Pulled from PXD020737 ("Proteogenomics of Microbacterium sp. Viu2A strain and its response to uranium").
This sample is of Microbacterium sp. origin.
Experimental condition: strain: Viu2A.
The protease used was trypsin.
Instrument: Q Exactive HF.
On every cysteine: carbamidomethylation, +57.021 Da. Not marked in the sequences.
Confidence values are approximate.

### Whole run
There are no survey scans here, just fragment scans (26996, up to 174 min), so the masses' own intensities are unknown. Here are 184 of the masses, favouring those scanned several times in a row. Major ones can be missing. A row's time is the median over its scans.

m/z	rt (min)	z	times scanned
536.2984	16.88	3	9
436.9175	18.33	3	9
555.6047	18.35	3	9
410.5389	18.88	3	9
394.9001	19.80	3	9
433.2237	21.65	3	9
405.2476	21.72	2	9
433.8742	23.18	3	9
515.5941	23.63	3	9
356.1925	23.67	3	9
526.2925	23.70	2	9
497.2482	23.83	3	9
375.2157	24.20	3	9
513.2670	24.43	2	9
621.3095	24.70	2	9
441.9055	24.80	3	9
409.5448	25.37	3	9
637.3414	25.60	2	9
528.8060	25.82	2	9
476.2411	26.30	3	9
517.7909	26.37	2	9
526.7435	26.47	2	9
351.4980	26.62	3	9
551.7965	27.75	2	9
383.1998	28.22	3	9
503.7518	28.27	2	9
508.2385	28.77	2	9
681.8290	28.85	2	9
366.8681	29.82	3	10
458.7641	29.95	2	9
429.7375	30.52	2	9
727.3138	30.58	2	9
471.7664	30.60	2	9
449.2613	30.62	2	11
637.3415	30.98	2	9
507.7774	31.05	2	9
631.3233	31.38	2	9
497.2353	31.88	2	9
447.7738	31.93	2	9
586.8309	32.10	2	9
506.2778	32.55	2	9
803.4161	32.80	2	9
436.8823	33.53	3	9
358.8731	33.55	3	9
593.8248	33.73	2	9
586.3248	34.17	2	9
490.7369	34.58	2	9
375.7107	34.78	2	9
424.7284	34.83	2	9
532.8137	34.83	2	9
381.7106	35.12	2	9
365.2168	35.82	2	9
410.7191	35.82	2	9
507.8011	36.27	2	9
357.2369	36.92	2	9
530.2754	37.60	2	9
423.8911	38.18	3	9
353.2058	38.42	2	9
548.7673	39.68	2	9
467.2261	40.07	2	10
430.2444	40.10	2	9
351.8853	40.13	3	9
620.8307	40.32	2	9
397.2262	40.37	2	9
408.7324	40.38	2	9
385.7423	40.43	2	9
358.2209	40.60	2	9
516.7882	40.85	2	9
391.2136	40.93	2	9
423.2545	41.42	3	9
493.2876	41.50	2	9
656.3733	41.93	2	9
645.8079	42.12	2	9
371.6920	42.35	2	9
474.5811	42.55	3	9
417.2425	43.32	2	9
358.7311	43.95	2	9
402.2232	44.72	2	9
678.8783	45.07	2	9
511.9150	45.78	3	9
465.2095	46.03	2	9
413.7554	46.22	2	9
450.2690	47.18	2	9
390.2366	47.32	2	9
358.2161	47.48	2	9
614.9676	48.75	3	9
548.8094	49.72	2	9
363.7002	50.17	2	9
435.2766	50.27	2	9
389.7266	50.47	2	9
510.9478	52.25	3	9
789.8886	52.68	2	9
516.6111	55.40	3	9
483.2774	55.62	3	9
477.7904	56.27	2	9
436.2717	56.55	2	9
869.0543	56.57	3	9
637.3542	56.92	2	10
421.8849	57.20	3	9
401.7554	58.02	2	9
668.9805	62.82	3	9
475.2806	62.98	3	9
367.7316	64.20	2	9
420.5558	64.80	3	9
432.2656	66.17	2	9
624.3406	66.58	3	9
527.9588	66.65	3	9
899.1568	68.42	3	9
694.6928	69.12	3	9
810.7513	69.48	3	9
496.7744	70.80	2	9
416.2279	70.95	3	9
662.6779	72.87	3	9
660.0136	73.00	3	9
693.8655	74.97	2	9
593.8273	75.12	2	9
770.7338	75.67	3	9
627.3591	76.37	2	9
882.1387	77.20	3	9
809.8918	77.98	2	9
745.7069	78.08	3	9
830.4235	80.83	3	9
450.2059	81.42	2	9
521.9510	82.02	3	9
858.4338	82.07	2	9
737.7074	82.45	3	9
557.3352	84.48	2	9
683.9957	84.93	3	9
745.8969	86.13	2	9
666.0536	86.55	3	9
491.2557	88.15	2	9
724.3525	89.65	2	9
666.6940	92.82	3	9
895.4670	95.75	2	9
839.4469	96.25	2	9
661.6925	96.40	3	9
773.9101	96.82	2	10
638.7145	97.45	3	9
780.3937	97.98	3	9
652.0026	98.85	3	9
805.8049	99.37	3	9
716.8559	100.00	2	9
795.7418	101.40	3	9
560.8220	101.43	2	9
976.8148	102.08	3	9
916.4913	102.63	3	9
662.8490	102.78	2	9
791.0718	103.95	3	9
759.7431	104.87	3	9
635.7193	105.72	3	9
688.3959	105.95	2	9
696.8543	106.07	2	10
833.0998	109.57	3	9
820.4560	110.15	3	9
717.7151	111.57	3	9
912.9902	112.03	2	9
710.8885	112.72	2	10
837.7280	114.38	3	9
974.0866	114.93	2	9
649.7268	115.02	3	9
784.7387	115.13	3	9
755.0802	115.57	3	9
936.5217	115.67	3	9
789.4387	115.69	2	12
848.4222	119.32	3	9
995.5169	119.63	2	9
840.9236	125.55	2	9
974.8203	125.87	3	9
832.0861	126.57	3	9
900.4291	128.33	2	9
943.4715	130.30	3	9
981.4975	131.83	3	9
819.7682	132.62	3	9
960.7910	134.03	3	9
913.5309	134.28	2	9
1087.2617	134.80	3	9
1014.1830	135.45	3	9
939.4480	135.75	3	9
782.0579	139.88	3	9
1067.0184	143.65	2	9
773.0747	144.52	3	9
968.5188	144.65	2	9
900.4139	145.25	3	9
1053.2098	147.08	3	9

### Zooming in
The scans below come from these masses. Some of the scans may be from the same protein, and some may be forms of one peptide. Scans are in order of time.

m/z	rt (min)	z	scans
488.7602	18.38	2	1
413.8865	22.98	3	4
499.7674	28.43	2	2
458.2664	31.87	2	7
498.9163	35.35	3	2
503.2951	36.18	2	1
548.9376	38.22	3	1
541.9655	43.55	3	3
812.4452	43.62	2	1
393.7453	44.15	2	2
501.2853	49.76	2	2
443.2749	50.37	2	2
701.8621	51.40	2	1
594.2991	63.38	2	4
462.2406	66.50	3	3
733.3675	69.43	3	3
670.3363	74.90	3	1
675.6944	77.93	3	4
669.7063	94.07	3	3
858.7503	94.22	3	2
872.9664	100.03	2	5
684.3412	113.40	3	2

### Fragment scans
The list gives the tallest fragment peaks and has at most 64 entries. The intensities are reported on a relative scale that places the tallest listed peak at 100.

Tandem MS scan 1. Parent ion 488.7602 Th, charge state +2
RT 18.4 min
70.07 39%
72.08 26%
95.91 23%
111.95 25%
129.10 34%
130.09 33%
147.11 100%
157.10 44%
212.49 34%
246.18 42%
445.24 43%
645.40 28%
Best match: SPM(ox)QATVVK
Certainty: 99%
From: ATP-grasp domain-containing protein (F6W70_15260, A0A4Y4B6G9, Microbacterium maritypicum)
Interpreted peaks:
  70.07 imm. P
  72.08 imm. V
  129.10 y1-H2O
  130.09 y1-NH3
  147.11 y1
  157.10 a2
  246.18 y2
  445.24 y8++
  645.40 y6

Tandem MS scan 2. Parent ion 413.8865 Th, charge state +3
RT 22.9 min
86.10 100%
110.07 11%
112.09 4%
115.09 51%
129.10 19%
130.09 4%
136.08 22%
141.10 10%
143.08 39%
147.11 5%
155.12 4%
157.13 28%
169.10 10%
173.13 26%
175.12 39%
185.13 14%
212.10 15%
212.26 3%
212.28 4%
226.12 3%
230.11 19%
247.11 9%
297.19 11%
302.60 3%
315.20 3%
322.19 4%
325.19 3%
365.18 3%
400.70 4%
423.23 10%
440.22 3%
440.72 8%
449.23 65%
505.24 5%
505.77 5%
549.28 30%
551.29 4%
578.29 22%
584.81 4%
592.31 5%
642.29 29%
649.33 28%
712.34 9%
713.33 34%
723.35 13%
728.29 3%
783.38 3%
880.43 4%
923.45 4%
Best match: AASLPAGPERDR
Certainty: 99%
From: FAD-dependent oxidoreductase (PWF71_11420, A0AAJ5VEQ5, Microbacterium maritypicum)
Interpreted peaks:
  86.10 imm. L/I
  112.09 imm. R-NH3
  115.09 a2
  141.10 PA-CO internal
  143.08 b2
  169.10 PA internal
  175.12 y1
  212.10 b3-H2O
  226.12 PAG internal
  230.11 b3
  325.19 b4-H2O
  365.18 y6++
  400.70 y7++
  440.22 y8-H2O++
  440.72 y8-NH3++
  449.23 y8++
  505.77 y9++
  549.28 y10++
  584.81 y11++
  712.34 y6-NH3
  783.38 y7-NH3
  880.43 y8-NH3

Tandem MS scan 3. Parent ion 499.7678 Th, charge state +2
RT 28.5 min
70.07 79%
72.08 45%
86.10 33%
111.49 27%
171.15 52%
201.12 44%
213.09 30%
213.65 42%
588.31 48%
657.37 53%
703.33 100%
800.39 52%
Best match: VVPDVGEQR
Certainty: 90%
From: Exodeoxyribonuclease 7 large subunit (xseA, A0A4Y4B819, Microbacterium maritypicum)
Interpreted peaks:
  70.07 imm. P
  72.08 imm. V
  171.15 a2
  213.09 PD internal
  588.31 y5
  703.33 y6
  800.39 y7

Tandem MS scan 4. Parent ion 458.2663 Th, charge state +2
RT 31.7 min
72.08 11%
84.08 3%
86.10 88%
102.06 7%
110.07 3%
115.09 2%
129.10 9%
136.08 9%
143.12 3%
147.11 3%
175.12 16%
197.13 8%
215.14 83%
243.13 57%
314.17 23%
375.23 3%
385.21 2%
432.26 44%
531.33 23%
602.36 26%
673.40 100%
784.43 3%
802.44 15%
Best match: LEAAVGTVR
Certainty: 99%
From: DNA starvation/stationary phase protection protein (F6W70_05315, A0AAD3X3Y5, Microbacterium maritypicum)
Interpreted peaks:
  72.08 imm. V
  86.10 imm. L/I
  102.06 imm. E
  175.12 y1
  215.14 a2
  243.13 b2
  314.17 b3
  375.23 y3
  432.26 y4
  531.33 y5
  602.36 y6
  673.40 y7
  784.43 y8-H2O
  802.44 y8

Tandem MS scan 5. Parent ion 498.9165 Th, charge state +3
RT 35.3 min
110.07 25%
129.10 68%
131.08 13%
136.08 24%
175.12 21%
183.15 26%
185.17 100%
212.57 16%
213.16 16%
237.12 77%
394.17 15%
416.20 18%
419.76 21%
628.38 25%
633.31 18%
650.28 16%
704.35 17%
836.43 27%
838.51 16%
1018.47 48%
Best match: LVTYGAGEAGYHTR
Certainty: 90%
From: Rhamnan synthesis F family protein (NMQ05_11490, A0ACD4B2P7, Microbacterium maritypicum)
Interpreted peaks:
  110.07 imm. H
  136.08 imm. Y
  175.12 y1
  185.17 a2
  213.16 b2
  633.31 y5
  704.35 y6
  1018.47 y10

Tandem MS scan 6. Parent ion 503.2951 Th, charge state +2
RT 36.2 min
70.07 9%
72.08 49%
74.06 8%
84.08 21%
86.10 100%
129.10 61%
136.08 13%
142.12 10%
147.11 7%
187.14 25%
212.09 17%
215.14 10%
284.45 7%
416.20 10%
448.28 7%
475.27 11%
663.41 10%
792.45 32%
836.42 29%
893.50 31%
Best match: ITETITTVK
Certainty: 90%
From: HAD-IIA family hydrolase (PWF71_15635, A0AAJ5VAK9, Microbacterium maritypicum)
Interpreted peaks:
  72.08 imm. V
  74.06 imm. T
  84.08 imm. K-NH3
  86.10 imm. L/I
  129.10 y1-H2O
  147.11 y1
  187.14 a2
  215.14 b2
  448.28 y4

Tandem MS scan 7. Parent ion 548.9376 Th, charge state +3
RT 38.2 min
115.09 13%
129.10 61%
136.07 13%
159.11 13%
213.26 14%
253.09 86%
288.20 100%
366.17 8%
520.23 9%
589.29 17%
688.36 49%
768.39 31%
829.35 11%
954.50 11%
Best match: DHIEGNYKVEGDLR
Certainty: 90%
From: 30S ribosomal protein S13 (rpsM, A0ACD4B4K8, Microbacterium maritypicum)
Interpreted peaks:
  136.07 imm. Y
  253.09 b2
  288.20 y2
  366.17 b3
  589.29 y5
  688.36 y6
  829.35 b7

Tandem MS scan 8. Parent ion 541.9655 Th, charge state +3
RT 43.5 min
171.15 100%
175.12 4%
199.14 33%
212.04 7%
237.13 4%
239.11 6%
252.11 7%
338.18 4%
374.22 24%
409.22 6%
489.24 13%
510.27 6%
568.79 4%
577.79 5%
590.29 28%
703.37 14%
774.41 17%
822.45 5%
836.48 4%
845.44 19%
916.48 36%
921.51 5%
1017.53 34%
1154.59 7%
Best match: VVATVHTAAALTDAQR
Certainty: 99%
From: ATP synthase subunit delta (atpH, A0AAD3ZZS2, Microbacterium maritypicum)
Interpreted peaks:
  171.15 a2
  175.12 y1
  199.14 b2
  237.13 VH internal
  239.11 HT internal
  338.18 TVH internal
  374.22 y3
  409.22 ATVH internal
  489.24 y4
  568.79 y11-H2O++
  577.79 y11++
  590.29 y5
  703.37 y6
  774.41 y7
  845.44 y8
  916.48 y9
  921.51 b10
  1017.53 y10
  1154.59 y11

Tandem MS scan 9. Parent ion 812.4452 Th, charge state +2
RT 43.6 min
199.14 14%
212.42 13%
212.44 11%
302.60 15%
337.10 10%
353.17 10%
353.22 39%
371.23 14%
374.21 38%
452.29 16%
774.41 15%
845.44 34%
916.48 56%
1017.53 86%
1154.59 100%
Same neutral mass as scan 8, in a different charge state and at about the same time. The peaks in common include scan 8's b2, y3, y7, y8, y9, y10 and y11.
Best match: VVATVHTAAALTDAQR
Certainty: 99%
From: ATP synthase subunit delta (atpH, A0AAD3ZZS2, Microbacterium maritypicum)
Interpreted peaks:
  199.14 b2
  353.22 b4-H2O
  371.23 b4
  374.21 y3
  452.29 b5-H2O
  774.41 y7
  845.44 y8
  916.48 y9
  1017.53 y10
  1154.59 y11

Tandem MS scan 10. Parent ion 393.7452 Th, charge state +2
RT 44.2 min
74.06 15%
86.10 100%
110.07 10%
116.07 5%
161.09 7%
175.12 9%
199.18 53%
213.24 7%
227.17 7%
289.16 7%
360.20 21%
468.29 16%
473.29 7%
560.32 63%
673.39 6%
Best match: ILSLAGGR
Certainty: 99%
From: Phenylalanine--tRNA ligase beta subunit (pheT, A0AAD3X3G0, Microbacterium maritypicum)
Interpreted peaks:
  86.10 imm. L/I
  175.12 y1
  199.18 a2
  227.17 b2
  289.16 y3
  360.20 y4
  473.29 y5
  560.32 y6
  673.39 y7

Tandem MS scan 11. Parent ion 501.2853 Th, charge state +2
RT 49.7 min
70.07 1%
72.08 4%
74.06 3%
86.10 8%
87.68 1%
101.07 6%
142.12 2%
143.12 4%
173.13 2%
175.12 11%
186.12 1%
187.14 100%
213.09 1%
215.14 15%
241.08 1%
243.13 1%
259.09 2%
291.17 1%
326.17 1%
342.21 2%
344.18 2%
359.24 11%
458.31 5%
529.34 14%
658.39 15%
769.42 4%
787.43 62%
Best match: TIEEAVAIR
Certainty: 99%
From: FAD-dependent oxidoreductase (PWF71_11420, A0AAJ5VEQ5, Microbacterium maritypicum)
Interpreted peaks:
  72.08 imm. V
  74.06 a1
  86.10 imm. L/I
  175.12 y1
  187.14 a2
  215.14 b2
  241.08 EE-H2O internal
  243.13 IE internal
  259.09 EE internal
  326.17 b3-H2O
  342.21 y3-NH3
  344.18 b3
  359.24 y3
  458.31 y4
  529.34 y5
  658.39 y6
  769.42 y7-H2O
  787.43 y7

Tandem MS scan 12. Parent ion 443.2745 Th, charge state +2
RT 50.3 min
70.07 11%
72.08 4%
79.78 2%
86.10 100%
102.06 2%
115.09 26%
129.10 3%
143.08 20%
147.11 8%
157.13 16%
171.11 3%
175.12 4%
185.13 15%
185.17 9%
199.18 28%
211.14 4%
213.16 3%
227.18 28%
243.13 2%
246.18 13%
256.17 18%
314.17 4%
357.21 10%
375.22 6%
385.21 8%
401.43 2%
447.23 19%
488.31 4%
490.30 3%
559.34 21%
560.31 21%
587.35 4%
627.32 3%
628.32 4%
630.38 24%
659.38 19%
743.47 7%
Best match: AALAAIEVK
Certainty: 85%
Alternative assignments: AALAALEVK 15%
These differ only by I and L, which have the same mass.
From: Uncharacterized protein (NMQ05_16310, A0ACD4B5J6, Microbacterium maritypicum)
Interpreted peaks, taking the likeliest candidate:
  72.08 imm. V
  86.10 imm. L/I
  102.06 imm. E
  115.09 a2
  129.10 y1-H2O
  143.08 b2
  147.11 y1
  157.13 AL-CO internal
  185.13 AL internal
  243.13 IE internal
  246.18 y2
  256.17 b3
  314.17 AIE internal
  357.21 y3-H2O
  375.22 y3
  385.21 AAIE internal
  488.31 y4
  559.34 y5
  630.38 y6
  743.47 y7

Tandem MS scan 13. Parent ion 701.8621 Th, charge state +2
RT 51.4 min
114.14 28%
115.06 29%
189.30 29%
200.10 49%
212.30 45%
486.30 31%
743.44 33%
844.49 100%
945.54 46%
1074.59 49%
Best match: GAAEETTSGLTPLR
Certainty: 90%
From: Adenosylhomocysteinase (NMQ05_17765, A0ACD4B636, Microbacterium maritypicum)
Interpreted peaks:
  200.10 b3
  486.30 y4
  743.44 y7
  844.49 y8
  945.54 y9
  1074.59 y10

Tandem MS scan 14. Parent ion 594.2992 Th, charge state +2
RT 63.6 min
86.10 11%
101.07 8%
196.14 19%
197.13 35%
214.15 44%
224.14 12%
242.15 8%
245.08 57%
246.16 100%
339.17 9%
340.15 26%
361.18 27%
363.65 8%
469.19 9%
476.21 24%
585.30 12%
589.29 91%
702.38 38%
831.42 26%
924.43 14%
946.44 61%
Best match: QLDEIIDDAR
Certainty: 99%
From: DNA starvation/stationary phase protection protein (F6W70_05315, A0AAD3X3Y5, Microbacterium maritypicum)
Interpreted peaks:
  86.10 imm. L/I
  101.07 a1
  214.15 a2
  224.14 b2-H2O
  242.15 b2
  245.08 DE internal
  246.16 y2
  339.17 b3-H2O
  340.15 b3-NH3
  361.18 y3
  469.19 b4-NH3
  476.21 y4
  585.30 precursor-H2O++
  589.29 y5
  702.38 y6
  831.42 y7
  924.43 b8-H2O
  946.44 y8

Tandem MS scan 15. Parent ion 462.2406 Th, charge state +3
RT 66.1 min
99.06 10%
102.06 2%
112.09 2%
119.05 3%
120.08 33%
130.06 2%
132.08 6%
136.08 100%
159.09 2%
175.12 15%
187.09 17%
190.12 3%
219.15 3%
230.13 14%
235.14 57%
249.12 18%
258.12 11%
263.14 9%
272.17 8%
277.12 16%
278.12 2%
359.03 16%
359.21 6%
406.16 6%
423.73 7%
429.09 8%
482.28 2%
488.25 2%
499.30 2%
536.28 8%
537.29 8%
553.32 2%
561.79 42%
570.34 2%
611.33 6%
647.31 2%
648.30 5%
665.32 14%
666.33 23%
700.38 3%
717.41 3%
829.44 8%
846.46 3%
Best match: YVFEEFAARPR
Certainty: 99%
From: FAD-dependent oxidoreductase (PWF71_11420, A0AAJ5VEQ5, Microbacterium maritypicum)
Interpreted peaks:
  102.06 imm. E
  112.09 imm. R-NH3
  120.08 imm. F
  136.08 imm. Y
  175.12 y1
  235.14 a2
  249.12 FE-CO internal
  263.14 b2
  272.17 y2
  277.12 FE internal
  359.21 y6++
  406.16 FEE internal
  423.73 y7++
  482.28 y4-NH3
  488.25 y8++
  499.30 y4
  553.32 y5-NH3
  561.79 y9++
  570.34 y5
  611.33 y10++
  700.38 y6-NH3
  717.41 y6
  829.44 y7-NH3
  846.46 y7

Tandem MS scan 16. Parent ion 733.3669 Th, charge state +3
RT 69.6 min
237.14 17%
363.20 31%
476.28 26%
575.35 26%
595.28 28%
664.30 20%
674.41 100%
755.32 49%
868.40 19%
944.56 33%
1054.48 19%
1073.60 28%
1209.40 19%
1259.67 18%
Best match: HVETQCLADAEGNVVVISTR
Certainty: 99%
From: ATP-grasp domain-containing protein (F6W70_15260, A0A4Y4B6G9, Microbacterium maritypicum)
Interpreted peaks:
  237.14 b2
  363.20 y3
  476.28 y4
  575.35 y5
  595.28 b5
  674.41 y6
  755.32 b6
  868.40 b7
  944.56 y9
  1054.48 b9
  1073.60 y10
  1259.67 y12

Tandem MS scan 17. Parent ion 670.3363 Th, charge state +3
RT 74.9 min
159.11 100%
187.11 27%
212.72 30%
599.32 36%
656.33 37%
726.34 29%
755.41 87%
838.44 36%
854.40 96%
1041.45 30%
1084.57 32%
Best match: RVDLDGVTIDAGAESYATR
Certainty: 90%
From: Protoporphyrinogen oxidase (MLI01_23520, A0A4Y4BBJ8, Microbacterium maritypicum)
Interpreted peaks:
  599.32 b5
  656.33 b6
  726.34 y6
  755.41 b7
  838.44 b8-H2O
  854.40 y8
  1084.57 b10

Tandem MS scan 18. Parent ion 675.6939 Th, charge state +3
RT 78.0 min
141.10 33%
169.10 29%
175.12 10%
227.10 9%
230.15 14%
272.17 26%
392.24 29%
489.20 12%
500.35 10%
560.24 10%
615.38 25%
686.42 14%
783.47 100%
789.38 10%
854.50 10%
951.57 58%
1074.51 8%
Best match: TKPEFDAPSTPAPADLVIR
Certainty: 99%
From: FKBP-type peptidyl-prolyl cis-trans isomerase (NMQ05_10475, A0ACD4B1Y4, Microbacterium maritypicum)
Interpreted peaks:
  141.10 AP-CO internal
  169.10 AP internal
  175.12 y1
  227.10 PE internal
  230.15 b2
  392.24 y7++
  500.35 y4
  560.24 PEFDA internal
  615.38 y5
  686.42 y6
  783.47 y7
  789.38 b7
  854.50 y8
  951.57 y9
  1074.51 b10

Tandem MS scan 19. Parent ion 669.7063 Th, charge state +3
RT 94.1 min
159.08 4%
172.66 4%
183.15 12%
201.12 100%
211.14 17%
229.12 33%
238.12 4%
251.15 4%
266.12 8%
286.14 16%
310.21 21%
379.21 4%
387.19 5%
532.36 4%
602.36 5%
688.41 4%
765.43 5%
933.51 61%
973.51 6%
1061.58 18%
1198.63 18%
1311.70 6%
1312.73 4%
Best match: DLGTPLVIHQPAYSILNR
Certainty: 99%
From: L-glyceraldehyde 3-phosphate reductase (mgrA, A0ACD4B2X3, Microbacterium maritypicum)
Interpreted peaks:
  159.08 GT internal
  183.15 PL-CO internal
  201.12 a2
  211.14 PL internal
  229.12 b2
  251.15 IH internal
  266.12 HQ internal
  286.14 b3
  310.21 PLV internal
  379.21 IHQ internal
  387.19 b4
  602.36 y5
  688.41 PLVIHQ internal
  765.43 y6
  933.51 y8
  1061.58 y9
  1198.63 y10
  1311.70 y11

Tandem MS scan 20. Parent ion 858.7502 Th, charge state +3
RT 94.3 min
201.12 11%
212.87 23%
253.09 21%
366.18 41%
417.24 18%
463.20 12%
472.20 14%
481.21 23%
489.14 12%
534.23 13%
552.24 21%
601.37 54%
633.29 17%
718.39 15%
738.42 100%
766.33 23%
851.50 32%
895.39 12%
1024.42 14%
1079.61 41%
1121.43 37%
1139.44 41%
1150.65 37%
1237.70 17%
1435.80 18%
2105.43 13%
Best match: EVHDAVDEEDPTSADLLHAIIER
Certainty: 99%
From: DNA starvation/stationary phase protection protein (F6W70_05315, A0AAD3X3Y5, Microbacterium maritypicum)
Interpreted peaks:
  201.12 a2
  253.09 HD internal
  366.18 b3
  417.24 y3
  463.20 b4-H2O
  472.20 PTSAD internal
  481.21 b4
  534.23 b5-H2O
  552.24 b5
  601.37 y5
  633.29 b6-H2O
  718.39 y13++
  738.42 y6
  766.33 b7
  851.50 y7
  895.39 b8
  1024.42 b9
  1079.61 y9
  1121.43 b10-H2O
  1139.44 b10
  1150.65 y10
  1237.70 y11
  1435.80 y13

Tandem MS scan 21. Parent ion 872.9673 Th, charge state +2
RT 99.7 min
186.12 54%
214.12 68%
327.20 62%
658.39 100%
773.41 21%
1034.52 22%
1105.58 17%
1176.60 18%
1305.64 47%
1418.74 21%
Best match: NVLIEAANFDPTTIAR
Certainty: 99%
From: Phenylalanine--tRNA ligase beta subunit (pheT, A0AAD3X3G0, Microbacterium maritypicum)
Interpreted peaks:
  186.12 a2
  214.12 b2
  327.20 b3
  658.39 y6
  773.41 y7
  1034.52 y9
  1105.58 y10
  1176.60 y11
  1305.64 y12
  1418.74 y13

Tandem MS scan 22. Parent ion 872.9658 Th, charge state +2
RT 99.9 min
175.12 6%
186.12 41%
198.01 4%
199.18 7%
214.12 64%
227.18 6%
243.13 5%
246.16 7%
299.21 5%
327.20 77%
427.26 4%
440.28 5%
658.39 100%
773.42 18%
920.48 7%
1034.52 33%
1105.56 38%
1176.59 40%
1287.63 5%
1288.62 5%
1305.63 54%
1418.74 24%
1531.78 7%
Same precursor as scan 21 and at about the same time. Shared peaks include scan 21's b2, b3, y6, y7, y9, y10, y11 and y12.
Best match: NVLIEAANFDPTTIAR
Certainty: 99%
From: Phenylalanine--tRNA ligase beta subunit (pheT, A0AAD3X3G0, Microbacterium maritypicum)
Interpreted peaks:
  175.12 y1
  186.12 a2
  199.18 LI-CO internal
  214.12 b2
  227.18 LI internal
  243.13 IE internal
  246.16 y2
  299.21 a3
  327.20 b3
  427.26 LIEA internal
  440.28 b4
  658.39 y6
  773.42 y7
  920.48 y8
  1034.52 y9
  1105.56 y10
  1176.59 y11
  1287.63 y12-H2O
  1288.62 y12-NH3
  1305.63 y12

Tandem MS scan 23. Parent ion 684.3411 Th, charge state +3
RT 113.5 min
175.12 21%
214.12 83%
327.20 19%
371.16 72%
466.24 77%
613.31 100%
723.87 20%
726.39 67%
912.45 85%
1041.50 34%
Best match: AAAIAEPGTDIEGELFGFSR
Certainty: 90%
From: ATP synthase subunit delta (atpH, A0AAD3ZZS2, Microbacterium maritypicum)
Interpreted peaks:
  175.12 y1
  214.12 b3
  327.20 b4
  371.16 PGTD internal
  466.24 y4
  613.31 y5
  726.39 y6
  912.45 y8
  1041.50 y9

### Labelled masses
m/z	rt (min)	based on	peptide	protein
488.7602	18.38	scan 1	SPM(ox)QATVVK	ATP-grasp domain-containing protein (A0A4Y4B6G9)
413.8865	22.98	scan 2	AASLPAGPERDR	FAD-dependent oxidoreductase (A0AAJ5VEQ5)
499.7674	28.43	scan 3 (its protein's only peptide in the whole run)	VVPDVGEQR	xseA (rests on one peptide)
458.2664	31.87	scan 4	LEAAVGTVR	DNA starvation/stationary phase protection protein (A0AAD3X3Y5)
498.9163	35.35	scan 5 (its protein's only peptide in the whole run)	LVTYGAGEAGYHTR	Rhamnan synthesis F family protein (A0ACD4B2P7) (rests on one peptide)
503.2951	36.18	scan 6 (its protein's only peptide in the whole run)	ITETITTVK	HAD-IIA family hydrolase (A0AAJ5VAK9) (rests on one peptide)
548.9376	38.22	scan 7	DHIEGNYKVEGDLR	rpsM
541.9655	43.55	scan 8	VVATVHTAAALTDAQR	atpH
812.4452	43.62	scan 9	VVATVHTAAALTDAQR	atpH
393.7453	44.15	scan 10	ILSLAGGR	pheT
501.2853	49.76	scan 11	TIEEAVAIR	FAD-dependent oxidoreductase (A0AAJ5VEQ5)
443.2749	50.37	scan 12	AALAAIEVK	Uncharacterized protein (A0ACD4B5J6)
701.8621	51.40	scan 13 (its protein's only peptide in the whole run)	GAAEETTSGLTPLR	Adenosylhomocysteinase (A0ACD4B636) (rests on one peptide)
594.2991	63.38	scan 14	QLDEIIDDAR	DNA starvation/stationary phase protection protein (A0AAD3X3Y5)
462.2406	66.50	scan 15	YVFEEFAARPR	FAD-dependent oxidoreductase (A0AAJ5VEQ5)
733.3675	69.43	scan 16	HVETQCLADAEGNVVVISTR	ATP-grasp domain-containing protein (A0A4Y4B6G9)
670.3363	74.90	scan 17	RVDLDGVTIDAGAESYATR	Protoporphyrinogen oxidase (A0A4Y4BBJ8)
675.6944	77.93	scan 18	TKPEFDAPSTPAPADLVIR	FKBP-type peptidyl-prolyl cis-trans isomerase (A0ACD4B1Y4)
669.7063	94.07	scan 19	DLGTPLVIHQPAYSILNR	mgrA
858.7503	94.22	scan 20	EVHDAVDEEDPTSADLLHAIIER	DNA starvation/stationary phase protection protein (A0AAD3X3Y5)
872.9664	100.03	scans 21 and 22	NVLIEAANFDPTTIAR	pheT
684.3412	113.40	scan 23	AAAIAEPGTDIEGELFGFSR	atpH

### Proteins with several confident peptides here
- Scans 1 and 16: 2 peptides of ATP-grasp domain-containing protein (F6W70_15260, A0A4Y4B6G9, Microbacterium maritypicum). These scans cover residues 210-229 and 524-532 of its 588 residues.
- Scans 2, 11 and 15: 3 peptides of FAD-dependent oxidoreductase (PWF71_11420, A0AAJ5VEQ5, Microbacterium maritypicum). These scans cover residues 129-137, 147-158 and 429-439 of its 506 residues.
- Scans 4, 14 and 20: 3 peptides of DNA starvation/stationary phase protection protein (F6W70_05315, A0AAD3X3Y5, Microbacterium maritypicum). These scans cover residues 71-80 and 131-162 of its 180 residues.
- Scans 8, 9 and 23: 2 peptides of ATP synthase subunit delta (atpH, A0AAD3ZZS2, Microbacterium maritypicum). These scans cover residues 101-120 and 193-208 of its 263 residues.
- Scans 10, 21 and 22: 2 peptides of Phenylalanine--tRNA ligase beta subunit (pheT, A0AAD3X3G0, Microbacterium maritypicum). These scans cover residues 345-360 and 728-735 of its 836 residues.